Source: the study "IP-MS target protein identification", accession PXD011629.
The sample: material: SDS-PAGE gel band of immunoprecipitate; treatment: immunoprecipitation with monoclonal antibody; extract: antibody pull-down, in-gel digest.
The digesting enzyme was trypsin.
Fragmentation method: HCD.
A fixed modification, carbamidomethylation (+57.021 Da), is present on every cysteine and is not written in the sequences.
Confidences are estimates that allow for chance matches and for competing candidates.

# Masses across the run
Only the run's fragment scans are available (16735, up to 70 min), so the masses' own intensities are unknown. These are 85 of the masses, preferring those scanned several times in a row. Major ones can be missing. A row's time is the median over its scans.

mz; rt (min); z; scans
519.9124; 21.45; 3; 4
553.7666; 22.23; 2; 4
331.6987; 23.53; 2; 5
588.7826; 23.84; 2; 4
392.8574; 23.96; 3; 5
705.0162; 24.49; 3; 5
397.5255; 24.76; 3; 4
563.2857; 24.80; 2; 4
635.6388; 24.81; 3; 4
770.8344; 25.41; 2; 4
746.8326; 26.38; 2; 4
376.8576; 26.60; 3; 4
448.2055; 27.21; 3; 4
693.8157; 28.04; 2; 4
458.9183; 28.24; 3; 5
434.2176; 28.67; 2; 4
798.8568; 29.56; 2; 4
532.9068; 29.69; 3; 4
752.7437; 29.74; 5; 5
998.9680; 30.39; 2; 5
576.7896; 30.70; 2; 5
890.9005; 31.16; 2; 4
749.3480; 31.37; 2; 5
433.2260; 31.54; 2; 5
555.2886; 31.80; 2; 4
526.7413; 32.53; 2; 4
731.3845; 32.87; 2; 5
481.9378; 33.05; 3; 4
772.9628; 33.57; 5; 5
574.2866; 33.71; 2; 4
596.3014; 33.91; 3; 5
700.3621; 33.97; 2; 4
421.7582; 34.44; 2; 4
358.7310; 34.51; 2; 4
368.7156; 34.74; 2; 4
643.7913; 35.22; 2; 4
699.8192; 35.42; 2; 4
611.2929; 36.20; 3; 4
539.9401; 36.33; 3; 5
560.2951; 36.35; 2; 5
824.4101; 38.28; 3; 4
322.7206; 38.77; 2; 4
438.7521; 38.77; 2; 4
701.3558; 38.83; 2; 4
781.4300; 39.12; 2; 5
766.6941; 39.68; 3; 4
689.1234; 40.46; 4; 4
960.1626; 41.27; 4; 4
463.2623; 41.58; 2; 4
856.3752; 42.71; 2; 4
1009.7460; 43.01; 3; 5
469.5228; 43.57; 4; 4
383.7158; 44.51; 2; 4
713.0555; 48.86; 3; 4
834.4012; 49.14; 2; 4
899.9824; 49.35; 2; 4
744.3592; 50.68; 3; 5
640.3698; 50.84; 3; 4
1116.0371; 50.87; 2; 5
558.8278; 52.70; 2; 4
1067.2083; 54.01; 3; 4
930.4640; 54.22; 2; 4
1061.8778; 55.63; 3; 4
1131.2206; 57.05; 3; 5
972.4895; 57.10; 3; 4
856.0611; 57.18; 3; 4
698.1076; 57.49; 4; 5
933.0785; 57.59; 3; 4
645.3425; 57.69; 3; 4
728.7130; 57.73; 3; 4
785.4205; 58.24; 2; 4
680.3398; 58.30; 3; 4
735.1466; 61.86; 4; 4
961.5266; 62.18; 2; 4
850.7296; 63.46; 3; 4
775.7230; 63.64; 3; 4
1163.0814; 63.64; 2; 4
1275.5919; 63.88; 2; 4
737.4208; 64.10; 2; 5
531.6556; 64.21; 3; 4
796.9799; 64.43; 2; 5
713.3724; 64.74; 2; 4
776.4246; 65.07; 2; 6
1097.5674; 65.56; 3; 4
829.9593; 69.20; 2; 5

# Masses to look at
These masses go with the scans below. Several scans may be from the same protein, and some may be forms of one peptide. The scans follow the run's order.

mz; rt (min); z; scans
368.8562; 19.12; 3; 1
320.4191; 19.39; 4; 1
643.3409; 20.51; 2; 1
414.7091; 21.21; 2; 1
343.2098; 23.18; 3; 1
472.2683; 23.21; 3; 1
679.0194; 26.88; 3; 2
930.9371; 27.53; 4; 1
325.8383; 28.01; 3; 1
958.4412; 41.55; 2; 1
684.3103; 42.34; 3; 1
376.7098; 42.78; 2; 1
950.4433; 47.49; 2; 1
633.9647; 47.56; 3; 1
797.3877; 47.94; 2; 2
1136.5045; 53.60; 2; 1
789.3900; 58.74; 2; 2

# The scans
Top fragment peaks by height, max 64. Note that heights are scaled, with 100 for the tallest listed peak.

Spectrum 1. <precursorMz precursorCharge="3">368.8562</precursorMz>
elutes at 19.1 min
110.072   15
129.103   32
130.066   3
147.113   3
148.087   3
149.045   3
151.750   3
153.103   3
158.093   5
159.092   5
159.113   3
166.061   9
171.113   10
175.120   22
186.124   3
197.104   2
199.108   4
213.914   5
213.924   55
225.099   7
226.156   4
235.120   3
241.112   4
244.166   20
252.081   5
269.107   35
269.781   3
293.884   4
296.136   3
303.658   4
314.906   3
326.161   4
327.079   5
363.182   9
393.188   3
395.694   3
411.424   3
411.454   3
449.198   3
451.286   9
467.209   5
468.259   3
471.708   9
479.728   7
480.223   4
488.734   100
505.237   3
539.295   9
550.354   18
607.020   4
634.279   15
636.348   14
Candidate: KWREENSR
Probability correct: 0.98
From: ER membrane protein complex subunit 2 (EMC2, Q15006, Homo sapiens)
Assignments: 488.734 -> y7^2+, 175.120 -> y1, 634.279 -> y5, 363.182 -> prec-17^3+, 479.728 -> y7-18^2+, 158.093 -> b2^2+, 159.092 -> Imm-W, 480.223 -> y7-17^2+, 395.694 -> y6^2+, 505.237 -> y4

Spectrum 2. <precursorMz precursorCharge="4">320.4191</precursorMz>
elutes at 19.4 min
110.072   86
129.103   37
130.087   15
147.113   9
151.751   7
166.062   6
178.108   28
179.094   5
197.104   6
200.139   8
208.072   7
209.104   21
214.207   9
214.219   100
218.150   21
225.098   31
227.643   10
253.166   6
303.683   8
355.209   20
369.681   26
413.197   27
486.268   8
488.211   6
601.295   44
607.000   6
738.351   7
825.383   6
Candidate: SHIRTDDVHAK
Probability correct: 0.99
From: ATP-dependent RNA helicase DDX1 (DDX1, Q92499, Homo sapiens)
Assignments: 110.072 -> Imm-H, 129.103 -> y1-18, 225.098 -> b2, 178.108 -> y3^2+, 413.197 -> b7^2+, 209.104 -> internal-HA, 218.150 -> y2, 355.209 -> y3, 130.087 -> y1-17, 227.643 -> y4^2+, 147.113 -> y1, 486.268 -> internal-IRTD, 200.139 -> y2-18, 488.211 -> internal-RTDD, 197.104 -> a2, 825.383 -> b7

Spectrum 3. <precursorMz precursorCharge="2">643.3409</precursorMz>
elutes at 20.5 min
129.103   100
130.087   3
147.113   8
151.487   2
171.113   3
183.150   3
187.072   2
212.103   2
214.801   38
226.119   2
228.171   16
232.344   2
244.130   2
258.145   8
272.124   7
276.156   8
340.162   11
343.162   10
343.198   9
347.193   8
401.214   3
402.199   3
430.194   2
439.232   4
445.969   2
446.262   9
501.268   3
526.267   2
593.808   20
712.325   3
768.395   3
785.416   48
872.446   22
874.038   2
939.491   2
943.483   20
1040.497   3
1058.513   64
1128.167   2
Candidate: VKDASPNQVAEK
Probability correct: 0.99
From: ER membrane protein complex subunit 8 (EMC8, O43402, Homo sapiens)
Assignments: 129.103 -> y1-18, 1058.513 -> y10, 785.416 -> y7, 872.446 -> y8, 943.483 -> y9, 593.808 -> y11^2+, 228.171 -> b2, 340.162 -> internal-PNQ, 446.262 -> y4, 343.198 -> b3, 347.193 -> y3, 147.113 -> y1, 258.145 -> y2-18, 276.156 -> y2, 439.232 -> internal-PNQV, 402.199 -> internal-KDAS, 1040.497 -> y10-18, 768.395 -> y7-17, 171.113 -> internal-VA, 130.087 -> y1-17, 501.268 -> b5, 244.130 -> internal-KD, 939.491 -> b9, 187.072 -> internal-DA, 212.103 -> internal-PN

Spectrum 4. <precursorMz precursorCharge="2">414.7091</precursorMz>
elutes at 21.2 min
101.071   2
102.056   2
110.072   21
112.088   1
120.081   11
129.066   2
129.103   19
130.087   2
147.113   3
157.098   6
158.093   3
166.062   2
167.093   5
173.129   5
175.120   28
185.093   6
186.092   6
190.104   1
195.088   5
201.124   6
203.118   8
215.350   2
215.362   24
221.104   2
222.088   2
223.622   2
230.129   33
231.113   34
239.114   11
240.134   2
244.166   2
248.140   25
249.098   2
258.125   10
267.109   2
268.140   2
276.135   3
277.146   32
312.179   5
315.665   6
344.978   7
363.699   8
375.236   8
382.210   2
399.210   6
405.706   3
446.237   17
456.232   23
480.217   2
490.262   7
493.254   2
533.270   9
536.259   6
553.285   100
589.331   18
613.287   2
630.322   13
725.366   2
Candidate: QFPGSHR
Probability correct: 0.99
From: ER membrane protein complex subunit 2 (EMC2, Q15006, Homo sapiens)
Assignments: 553.285 -> y5, 277.146 -> y5^2+, 175.120 -> y1, 248.140 -> a2, 456.232 -> y4, 110.072 -> Imm-H, 120.081 -> Imm-F, 258.125 -> b2-18, 399.210 -> y3, 536.259 -> y5-17, 312.179 -> y2, 276.135 -> b2, 405.706 -> prec-18^2+, 158.093 -> y1-17, 101.071 -> a1, 268.140 -> y5-18^2+, 112.088 -> Imm-R-17

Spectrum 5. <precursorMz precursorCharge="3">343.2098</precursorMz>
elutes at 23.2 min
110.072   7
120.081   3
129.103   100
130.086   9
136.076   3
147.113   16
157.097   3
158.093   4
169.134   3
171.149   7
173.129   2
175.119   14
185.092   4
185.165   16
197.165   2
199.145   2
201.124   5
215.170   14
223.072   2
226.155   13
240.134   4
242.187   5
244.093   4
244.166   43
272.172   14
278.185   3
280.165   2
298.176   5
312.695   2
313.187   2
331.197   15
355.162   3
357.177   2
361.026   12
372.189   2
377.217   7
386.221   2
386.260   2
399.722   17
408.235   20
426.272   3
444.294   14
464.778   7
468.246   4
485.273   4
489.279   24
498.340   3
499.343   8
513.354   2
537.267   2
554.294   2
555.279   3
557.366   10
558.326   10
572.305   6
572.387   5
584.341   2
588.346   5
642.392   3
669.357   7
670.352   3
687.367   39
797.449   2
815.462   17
Candidate: VIKENLSPK
Probability correct: 0.99
From: Extended synaptotagmin-2 (ESYT2, A0FGR8, Homo sapiens)
Assignments: 129.103 -> y1-18, 244.166 -> y2, 687.367 -> y6, 408.235 -> y7^2+, 815.462 -> y7, 399.722 -> y7-17^2+, 147.113 -> y1, 185.165 -> a2, 331.197 -> y3, 226.155 -> y2-18, 558.326 -> y5, 130.086 -> y1-17, 669.357 -> y6-18, 464.778 -> y8^2+, 298.176 -> internal-LSP, 485.273 -> internal-IKEN, 157.097 -> y3-18^2+, 426.272 -> y4-18, 313.187 -> y3-18, 357.177 -> internal-ENL, 797.449 -> y7-18, 372.189 -> internal-KEN, 280.165 -> internal-LSP-18, 584.341 -> b5

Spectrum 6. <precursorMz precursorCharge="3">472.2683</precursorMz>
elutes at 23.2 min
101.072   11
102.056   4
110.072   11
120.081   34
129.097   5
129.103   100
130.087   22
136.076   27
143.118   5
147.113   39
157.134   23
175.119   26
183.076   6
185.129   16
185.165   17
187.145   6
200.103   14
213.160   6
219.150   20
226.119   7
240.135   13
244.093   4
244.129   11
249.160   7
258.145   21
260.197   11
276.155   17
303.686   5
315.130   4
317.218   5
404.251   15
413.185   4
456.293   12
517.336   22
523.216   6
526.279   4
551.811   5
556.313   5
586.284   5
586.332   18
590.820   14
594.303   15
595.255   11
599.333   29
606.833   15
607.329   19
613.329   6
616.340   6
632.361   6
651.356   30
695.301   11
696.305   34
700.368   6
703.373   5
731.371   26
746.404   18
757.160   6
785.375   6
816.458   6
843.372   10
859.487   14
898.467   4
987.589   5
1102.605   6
Candidate: IAQDKLNDIKEK
Probability correct: 0.99
From: DNA repair protein RAD50 (RAD50, Q92878, Homo sapiens)
Assignments: 129.103 -> y1-18, 147.113 -> y1, 651.356 -> y11^2+, 157.134 -> a2, 130.087 -> y1-17, 517.336 -> y4, 258.145 -> y2-18, 607.329 -> y10-17^2+, 746.404 -> y6, 276.155 -> y2, 185.129 -> b2, 606.833 -> y10-18^2+, 404.251 -> y3, 859.487 -> y7, 101.072 -> Imm-Q, 1102.605 -> y9, 632.361 -> y5, 551.811 -> y9^2+, 987.589 -> y8, 556.313 -> b5, 315.130 -> internal-AQD, 898.467 -> b8, 102.056 -> Imm-E

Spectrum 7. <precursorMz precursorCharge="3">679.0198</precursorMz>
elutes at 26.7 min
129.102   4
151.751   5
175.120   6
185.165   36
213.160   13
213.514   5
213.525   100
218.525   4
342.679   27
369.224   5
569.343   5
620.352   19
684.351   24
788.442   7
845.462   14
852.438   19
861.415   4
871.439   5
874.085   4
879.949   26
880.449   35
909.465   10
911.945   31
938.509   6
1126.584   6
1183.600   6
Candidate: IVAERPGTNSTGPAPM[Oxidation]APPR
Probability correct: 0.90
From: Transcription intermediary factor 1-beta (TRIM28, Q13263, Homo sapiens)
Assignments: 185.165 -> a2, 880.449 -> y18-64^2+ isotope, 911.945 -> y18^2+, 342.679 -> y6^2+, 879.949 -> y18-64^2+, 684.351 -> y6, 620.352 -> y6-64, 852.438 -> y8, 845.462 -> y9-64, 213.160 -> b2, 909.465 -> y9, 788.442 -> y8-64, 1183.600 -> b12, 1126.584 -> b11, 175.120 -> y1, 938.509 -> b9, 369.224 -> y3, 569.343 -> b5

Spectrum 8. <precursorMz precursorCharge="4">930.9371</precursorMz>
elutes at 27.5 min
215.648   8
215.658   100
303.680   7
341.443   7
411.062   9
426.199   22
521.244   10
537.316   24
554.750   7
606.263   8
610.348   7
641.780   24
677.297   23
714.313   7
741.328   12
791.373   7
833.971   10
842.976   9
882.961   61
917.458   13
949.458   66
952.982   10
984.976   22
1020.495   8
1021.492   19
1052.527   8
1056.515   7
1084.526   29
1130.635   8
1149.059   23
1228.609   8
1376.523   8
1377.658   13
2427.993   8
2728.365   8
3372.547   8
Candidate: unidentified

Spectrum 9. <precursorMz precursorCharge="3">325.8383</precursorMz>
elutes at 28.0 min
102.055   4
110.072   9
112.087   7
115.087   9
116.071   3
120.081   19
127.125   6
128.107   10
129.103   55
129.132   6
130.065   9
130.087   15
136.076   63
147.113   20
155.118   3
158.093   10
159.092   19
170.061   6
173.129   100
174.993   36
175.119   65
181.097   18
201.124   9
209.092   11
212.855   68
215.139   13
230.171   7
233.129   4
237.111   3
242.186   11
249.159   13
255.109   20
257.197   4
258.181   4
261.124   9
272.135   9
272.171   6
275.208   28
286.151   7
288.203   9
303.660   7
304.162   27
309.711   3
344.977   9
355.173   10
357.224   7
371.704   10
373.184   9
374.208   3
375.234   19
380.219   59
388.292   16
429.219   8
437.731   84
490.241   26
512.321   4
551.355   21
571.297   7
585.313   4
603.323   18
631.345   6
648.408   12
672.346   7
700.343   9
Candidate: TDRLWER
Probability correct: 0.99
From: ATP-dependent RNA helicase DDX1 (DDX1, Q92499, Homo sapiens)
Assignments: 437.731 -> y6^2+, 175.119 -> y1, 380.219 -> y5^2+, 304.162 -> y2, 490.241 -> y3, 159.092 -> Imm-W, 603.323 -> y4, 371.704 -> y5-17^2+, 158.093 -> y1-17, 355.173 -> b3-18, 373.184 -> b3, 429.219 -> y6-17^2+, 571.297 -> internal-DRLW, 672.346 -> b5, 112.087 -> Imm-R-17, 286.151 -> y2-18, 102.055 -> Imm-E, 585.313 -> y4-18, 237.111 -> y3-17^2+

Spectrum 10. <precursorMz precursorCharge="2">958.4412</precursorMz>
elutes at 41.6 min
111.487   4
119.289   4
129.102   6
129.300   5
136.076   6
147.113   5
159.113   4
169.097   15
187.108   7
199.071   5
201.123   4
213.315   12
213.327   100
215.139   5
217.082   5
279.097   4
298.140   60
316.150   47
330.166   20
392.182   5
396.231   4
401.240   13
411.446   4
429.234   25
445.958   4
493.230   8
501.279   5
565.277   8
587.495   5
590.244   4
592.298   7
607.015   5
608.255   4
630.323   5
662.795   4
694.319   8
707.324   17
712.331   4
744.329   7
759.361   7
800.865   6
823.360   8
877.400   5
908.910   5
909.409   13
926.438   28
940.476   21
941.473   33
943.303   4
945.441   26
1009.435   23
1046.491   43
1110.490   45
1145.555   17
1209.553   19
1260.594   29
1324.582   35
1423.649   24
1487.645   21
Candidate: VSELYDVTWEEM[Oxidation]RDK
Probability correct: 0.99
From: ER membrane protein complex subunit 2 (EMC2, Q15006, Homo sapiens)
Assignments: 298.140 -> b3-18, 316.150 -> b3, 1110.490 -> y8, 1046.491 -> y8-64, 1324.582 -> y10, 926.438 -> prec-64^2+, 945.441 -> y7-64, 429.234 -> b4, 1423.649 -> y11-64, 1009.435 -> y7, 1487.645 -> y11, 330.166 -> internal-SEL, 1209.553 -> y9, 1145.555 -> y9-64, 707.324 -> b6, 169.097 -> b2-18, 401.240 -> a4, 565.277 -> y4, 823.360 -> y6, 493.230 -> internal-SELY, 694.319 -> y5, 759.361 -> y6-64, 744.329 -> y11^2+, 187.108 -> b2, 592.298 -> b5, 136.076 -> Imm-Y, 800.865 -> y12^2+, 129.102 -> y1-18, 392.182 -> internal-LYD, 217.082 -> internal-SE, 147.113 -> y1, 630.323 -> y5-64, 908.910 -> y14^2+, 199.071 -> internal-SE-18, 501.279 -> y4-64, 279.097 -> internal-YD, 201.123 -> internal-VT, 712.331 -> y11-64^2+, 662.795 -> y10^2+, 159.113 -> a2

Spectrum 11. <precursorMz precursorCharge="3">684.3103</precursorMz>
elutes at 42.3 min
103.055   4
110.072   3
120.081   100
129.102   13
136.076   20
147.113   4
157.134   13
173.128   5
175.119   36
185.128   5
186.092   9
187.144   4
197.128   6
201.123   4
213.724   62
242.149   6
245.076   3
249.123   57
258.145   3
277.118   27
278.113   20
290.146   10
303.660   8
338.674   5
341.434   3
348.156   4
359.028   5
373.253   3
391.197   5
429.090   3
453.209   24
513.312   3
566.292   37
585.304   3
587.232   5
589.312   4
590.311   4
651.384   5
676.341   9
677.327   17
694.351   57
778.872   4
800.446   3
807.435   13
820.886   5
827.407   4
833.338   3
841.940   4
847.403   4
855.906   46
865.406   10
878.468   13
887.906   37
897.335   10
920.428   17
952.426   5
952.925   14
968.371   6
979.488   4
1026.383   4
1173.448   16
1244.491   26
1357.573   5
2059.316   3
Candidate: FEAM[Oxidation]ERYDDAIQLYDR
Probability correct: 0.99
From: ER membrane protein complex subunit 2 (EMC2, Q15006, Homo sapiens)
Assignments: 120.081 -> Imm-F, 249.123 -> a2, 694.351 -> y5, 855.906 -> y14-64^2+, 887.906 -> y14^2+, 566.292 -> y4, 175.119 -> y1, 277.118 -> b2, 1244.491 -> b10, 453.209 -> y3, 136.076 -> Imm-Y, 920.428 -> y15-64^2+, 677.327 -> y5-17, 1173.448 -> b9, 807.435 -> y6, 157.134 -> internal-AI-28, 878.468 -> y7, 290.146 -> y2, 676.341 -> y5-18, 242.149 -> internal-IQ, 338.674 -> y5-18^2+, 1357.573 -> b11, 185.128 -> internal-AI, 587.232 -> b9^2+, 952.426 -> y15^2+, 778.872 -> y12^2+, 348.156 -> b3

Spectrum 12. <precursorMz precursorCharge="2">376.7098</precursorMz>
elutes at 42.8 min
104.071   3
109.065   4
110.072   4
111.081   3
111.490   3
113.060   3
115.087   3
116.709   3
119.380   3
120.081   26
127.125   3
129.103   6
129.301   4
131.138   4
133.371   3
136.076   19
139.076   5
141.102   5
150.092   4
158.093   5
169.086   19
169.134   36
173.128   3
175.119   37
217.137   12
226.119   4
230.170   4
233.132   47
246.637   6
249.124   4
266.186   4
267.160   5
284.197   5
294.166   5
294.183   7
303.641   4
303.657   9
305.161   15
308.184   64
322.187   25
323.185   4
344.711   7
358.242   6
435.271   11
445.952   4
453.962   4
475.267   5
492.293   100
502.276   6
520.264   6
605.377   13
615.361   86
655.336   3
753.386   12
Candidate: none found

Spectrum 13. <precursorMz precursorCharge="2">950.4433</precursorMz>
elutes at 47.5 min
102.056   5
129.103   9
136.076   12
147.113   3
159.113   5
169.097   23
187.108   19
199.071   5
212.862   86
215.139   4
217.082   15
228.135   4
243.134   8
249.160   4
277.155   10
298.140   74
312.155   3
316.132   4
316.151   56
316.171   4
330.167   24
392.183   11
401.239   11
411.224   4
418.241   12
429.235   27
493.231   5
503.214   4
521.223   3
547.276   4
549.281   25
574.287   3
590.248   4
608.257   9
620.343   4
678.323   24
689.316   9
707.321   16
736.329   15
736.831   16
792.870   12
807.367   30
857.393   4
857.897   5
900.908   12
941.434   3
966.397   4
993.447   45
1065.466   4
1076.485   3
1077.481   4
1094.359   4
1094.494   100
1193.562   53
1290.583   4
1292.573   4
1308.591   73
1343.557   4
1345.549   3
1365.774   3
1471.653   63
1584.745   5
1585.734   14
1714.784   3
Compared with scan 10, the neutral mass is about 16.00 Da lighter. Shared peaks include that scan's b2, b3, b4, b6 and y1. Shifted by that mass: that scan's y4 to 549.281, y5 to 678.323, y6 to 807.367, y7 to 993.447, y8 to 1094.494.
Candidate: VSELYDVTWEEMRDK
Probability correct: 0.99
From: ER membrane protein complex subunit 2 (EMC2, Q15006, Homo sapiens)
Assignments: 1094.494 -> y8, 298.140 -> b3-18, 1308.591 -> y10, 1471.653 -> y11, 316.151 -> b3, 1193.562 -> y9, 993.447 -> y7, 807.367 -> y6, 429.235 -> b4, 549.281 -> y4, 330.167 -> internal-SEL, 678.323 -> y5, 169.097 -> b2-18, 187.108 -> b2, 707.321 -> b6, 736.831 -> y11^2+ isotope, 217.082 -> internal-SE, 736.329 -> y11^2+, 792.870 -> y12^2+, 136.076 -> Imm-Y, 418.241 -> y3, 900.908 -> y14^2+, 401.239 -> a4, 392.183 -> internal-LYD, 277.155 -> internal-LY, 689.316 -> b6-18, 129.103 -> y1-18, 243.134 -> internal-EL, 199.071 -> internal-SE-18, 1584.745 -> y12, 102.056 -> Imm-E, 159.113 -> a2, 857.897 -> y13^2+ isotope, 493.231 -> internal-SELY, 249.160 -> internal-LY-28, 857.393 -> y13^2+, 1077.481 -> y8-18 isotope, 215.139 -> internal-EL-28, 1290.583 -> y10-18, 316.132 -> internal-WE, 411.224 -> b4-18, 147.113 -> y1, 574.287 -> b5-18, 312.155 -> internal-SEL-18, 941.434 -> prec-18^2+, 1076.485 -> y8-18, 521.223 -> internal-ELYD

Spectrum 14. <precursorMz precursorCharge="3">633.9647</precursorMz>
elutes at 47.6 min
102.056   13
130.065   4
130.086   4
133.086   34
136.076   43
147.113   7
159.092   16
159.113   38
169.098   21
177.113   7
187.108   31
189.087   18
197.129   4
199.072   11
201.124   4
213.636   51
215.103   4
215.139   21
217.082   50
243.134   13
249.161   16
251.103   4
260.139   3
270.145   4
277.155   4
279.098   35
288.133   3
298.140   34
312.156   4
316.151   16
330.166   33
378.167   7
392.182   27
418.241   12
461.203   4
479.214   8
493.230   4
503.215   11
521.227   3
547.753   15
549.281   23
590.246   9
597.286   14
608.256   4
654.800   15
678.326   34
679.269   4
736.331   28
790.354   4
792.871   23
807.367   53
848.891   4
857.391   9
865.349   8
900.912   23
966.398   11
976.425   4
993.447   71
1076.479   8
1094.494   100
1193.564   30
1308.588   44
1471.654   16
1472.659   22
The same neutral mass as scan 13, at another charge and at about the same time. Shared peaks include scan 13's y8, y9, y10, y11, y11^2+, y12^2+, y13^2+ and y14^2+.
Candidate: VSELYDVTWEEMRDK
Probability correct: 0.99
From: ER membrane protein complex subunit 2 (EMC2, Q15006, Homo sapiens)
Assignments: 1094.494 -> y8, 993.447 -> y7, 807.367 -> y6, 217.082 -> internal-SE, 1308.588 -> y10, 136.076 -> Imm-Y, 159.113 -> a2, 279.098 -> internal-YD, 298.140 -> b3-18, 678.326 -> y5, 330.166 -> internal-SEL, 187.108 -> b2, 1193.564 -> y9, 736.331 -> y11^2+, 392.182 -> internal-LYD, 549.281 -> y4, 900.912 -> y14^2+, 792.871 -> y12^2+, 1472.659 -> y11 isotope, 169.098 -> b2-18, 215.139 -> internal-EL-28, 189.087 -> internal-SE-28, 159.092 -> Imm-W, 316.151 -> b3, 249.161 -> internal-LY-28, 1471.654 -> y11, 654.800 -> y10^2+, 547.753 -> y8^2+, 597.286 -> y9^2+, 102.056 -> Imm-E, 243.134 -> internal-EL, 418.241 -> y3, 199.072 -> internal-SE-18, 857.391 -> y13^2+, 479.214 -> internal-YDVT, 1076.479 -> y8-18, 147.113 -> y1, 378.167 -> internal-YDV, 251.103 -> internal-YD-28, 215.103 -> internal-DV, 277.155 -> internal-LY, 312.156 -> internal-SEL-18, 493.230 -> internal-SELY, 201.124 -> internal-VT, 976.425 -> y7-17, 130.086 -> y1-17, 260.139 -> internal-TW-28, 288.133 -> internal-TW, 521.227 -> internal-ELYD

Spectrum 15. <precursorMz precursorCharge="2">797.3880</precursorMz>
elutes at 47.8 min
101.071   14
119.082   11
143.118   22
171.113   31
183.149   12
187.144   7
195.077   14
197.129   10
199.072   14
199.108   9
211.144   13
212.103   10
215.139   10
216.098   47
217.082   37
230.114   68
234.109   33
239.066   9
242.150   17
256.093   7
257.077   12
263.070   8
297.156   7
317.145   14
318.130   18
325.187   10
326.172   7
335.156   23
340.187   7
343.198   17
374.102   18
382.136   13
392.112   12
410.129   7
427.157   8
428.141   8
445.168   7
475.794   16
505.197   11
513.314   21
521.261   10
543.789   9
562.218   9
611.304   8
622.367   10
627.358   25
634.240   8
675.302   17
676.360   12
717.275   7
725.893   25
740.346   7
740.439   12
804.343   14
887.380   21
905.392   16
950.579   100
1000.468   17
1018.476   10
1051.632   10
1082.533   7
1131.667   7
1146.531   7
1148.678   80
Candidate: AVEDM[Oxidation]LETLQITQS
Probability correct: 0.99
From: ER membrane protein complex subunit 2 (EMC2, Q15006, Homo sapiens)
Assignments: 216.098 -> y2-18, 217.082 -> y2-17, 234.109 -> y2, 171.113 -> b2, 335.156 -> y3, 143.118 -> a2, 887.380 -> b8-18, 374.102 -> internal-EDM[Oxidation]-18, 318.130 -> y3-17, 1000.468 -> b9-18, 343.198 -> internal-TLQ, 675.302 -> b6, 905.392 -> b8, 804.343 -> b7, 317.145 -> y3-18, 101.071 -> Imm-Q, 392.112 -> internal-EDM[Oxidation], 505.197 -> internal-EDM[Oxidation]L, 325.187 -> internal-TLQ-18, 1018.476 -> b9, 562.218 -> b5, 611.304 -> b6-64, 1082.533 -> b10-64, 1146.531 -> b10, 740.346 -> b7-64

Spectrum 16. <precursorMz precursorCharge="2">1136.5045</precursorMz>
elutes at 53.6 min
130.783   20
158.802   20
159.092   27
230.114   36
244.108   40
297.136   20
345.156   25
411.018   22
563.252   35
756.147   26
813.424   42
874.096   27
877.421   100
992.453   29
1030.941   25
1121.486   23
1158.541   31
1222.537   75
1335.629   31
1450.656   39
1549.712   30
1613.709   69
Candidate: GWTQWYDLTEDGTRPQAM[Oxidation]T
Probability correct: 0.99
From: Extended synaptotagmin-2 (ESYT2, A0FGR8, Homo sapiens)
Assignments: 877.421 -> y8, 1222.537 -> y11, 1613.709 -> y14, 813.424 -> y8-64, 244.108 -> b2, 1450.656 -> y13, 230.114 -> internal-TQ, 563.252 -> y5, 1335.629 -> y12, 1158.541 -> y11-64, 1549.712 -> y14-64, 992.453 -> y9, 159.092 -> Imm-W, 345.156 -> b3, 1121.486 -> y10

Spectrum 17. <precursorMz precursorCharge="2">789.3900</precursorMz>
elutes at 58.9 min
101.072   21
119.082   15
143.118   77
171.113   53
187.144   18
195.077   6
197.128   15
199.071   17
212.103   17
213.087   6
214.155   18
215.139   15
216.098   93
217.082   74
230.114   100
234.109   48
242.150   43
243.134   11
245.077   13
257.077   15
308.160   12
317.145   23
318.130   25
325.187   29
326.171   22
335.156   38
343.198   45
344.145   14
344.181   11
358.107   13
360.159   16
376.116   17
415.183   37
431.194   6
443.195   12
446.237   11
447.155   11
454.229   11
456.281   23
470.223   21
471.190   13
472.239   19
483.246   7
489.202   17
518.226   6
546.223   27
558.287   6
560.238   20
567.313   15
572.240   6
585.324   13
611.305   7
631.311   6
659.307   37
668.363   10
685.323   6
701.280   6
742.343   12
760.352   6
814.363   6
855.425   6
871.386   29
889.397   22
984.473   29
Relative to scan 15, this peptide measures about 16.00 Da lighter. Recurring here: scan 15's b2, y2 and y3. Moved by the same mass: that scan's b5 to 546.223, b6 to 659.307, b8 to 889.397.
Candidate: AVEDMLETLQITQS
Probability correct: 0.98
From: ER membrane protein complex subunit 2 (EMC2, Q15006, Homo sapiens)
Assignments: 230.114 -> internal-TQ, 216.098 -> y2-18, 143.118 -> a2, 217.082 -> y2-17, 171.113 -> b2, 234.109 -> y2, 343.198 -> internal-TLQ, 242.150 -> internal-LQ, 335.156 -> y3, 415.183 -> b4, 659.307 -> b6, 984.473 -> b9-18, 871.386 -> b8-18, 325.187 -> internal-TLQ-18, 546.223 -> b5, 318.130 -> y3-17, 456.281 -> internal-TLQI, 317.145 -> y3-18, 326.171 -> internal-LET-18, 889.397 -> b8, 101.072 -> Imm-Q, 472.239 -> internal-ETLQ, 214.155 -> internal-LQ-28, 187.144 -> internal-TL-28, 489.202 -> internal-EDML, 212.103 -> internal-TQ-18, 376.116 -> internal-EDM, 360.159 -> internal-DML, 215.139 -> internal-TL, 197.128 -> internal-TL-18, 344.145 -> internal-VED, 245.077 -> internal-ED, 358.107 -> internal-EDM-18, 344.181 -> internal-LET, 243.134 -> internal-LE, 558.287 -> y5-18, 631.311 -> a6, 518.226 -> a5

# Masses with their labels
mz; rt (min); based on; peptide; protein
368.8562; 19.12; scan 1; KWREENSR; EMC2
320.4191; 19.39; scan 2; SHIRTDDVHAK; DDX1
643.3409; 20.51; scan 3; VKDASPNQVAEK; EMC8
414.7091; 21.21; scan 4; QFPGSHR; EMC2
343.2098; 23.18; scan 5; VIKENLSPK; ESYT2
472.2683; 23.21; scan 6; IAQDKLNDIKEK; RAD50
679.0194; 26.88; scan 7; IVAERPGTNSTGPAPM[Oxidation]APPR; TRIM28
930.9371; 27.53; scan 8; unlabelled; -
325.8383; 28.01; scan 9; TDRLWER; DDX1
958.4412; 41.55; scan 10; VSELYDVTWEEM[Oxidation]RDK; EMC2
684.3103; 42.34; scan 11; FEAM[Oxidation]ERYDDAIQLYDR; EMC2
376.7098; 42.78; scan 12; unlabelled; -
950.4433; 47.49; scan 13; VSELYDVTWEEMRDK; EMC2
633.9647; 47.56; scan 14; VSELYDVTWEEMRDK; EMC2
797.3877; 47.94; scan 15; AVEDM[Oxidation]LETLQITQS; EMC2
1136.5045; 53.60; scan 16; GWTQWYDLTEDGTRPQAM[Oxidation]T; ESYT2
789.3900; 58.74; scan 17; AVEDMLETLQITQS; EMC2

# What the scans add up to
- Scans 1, 4, 10, 11, 13, 14, 15 and 17: 5 peptides of ER membrane protein complex subunit 2 (EMC2, Q15006, Homo sapiens). These scans cover residues 4-18, 21-28, 82-88, 97-112 and 284-297 of its 297 residues.
- Scans 2 and 9: 2 peptides of ATP-dependent RNA helicase DDX1 (DDX1, Q92499, Homo sapiens). These scans cover residues 452-458 and 462-472 of its 740 residues.
- Scans 5 and 16: 2 peptides of Extended synaptotagmin-2 (ESYT2, A0FGR8, Homo sapiens). These scans cover residues 429-437 and 903-921 of its 921 residues.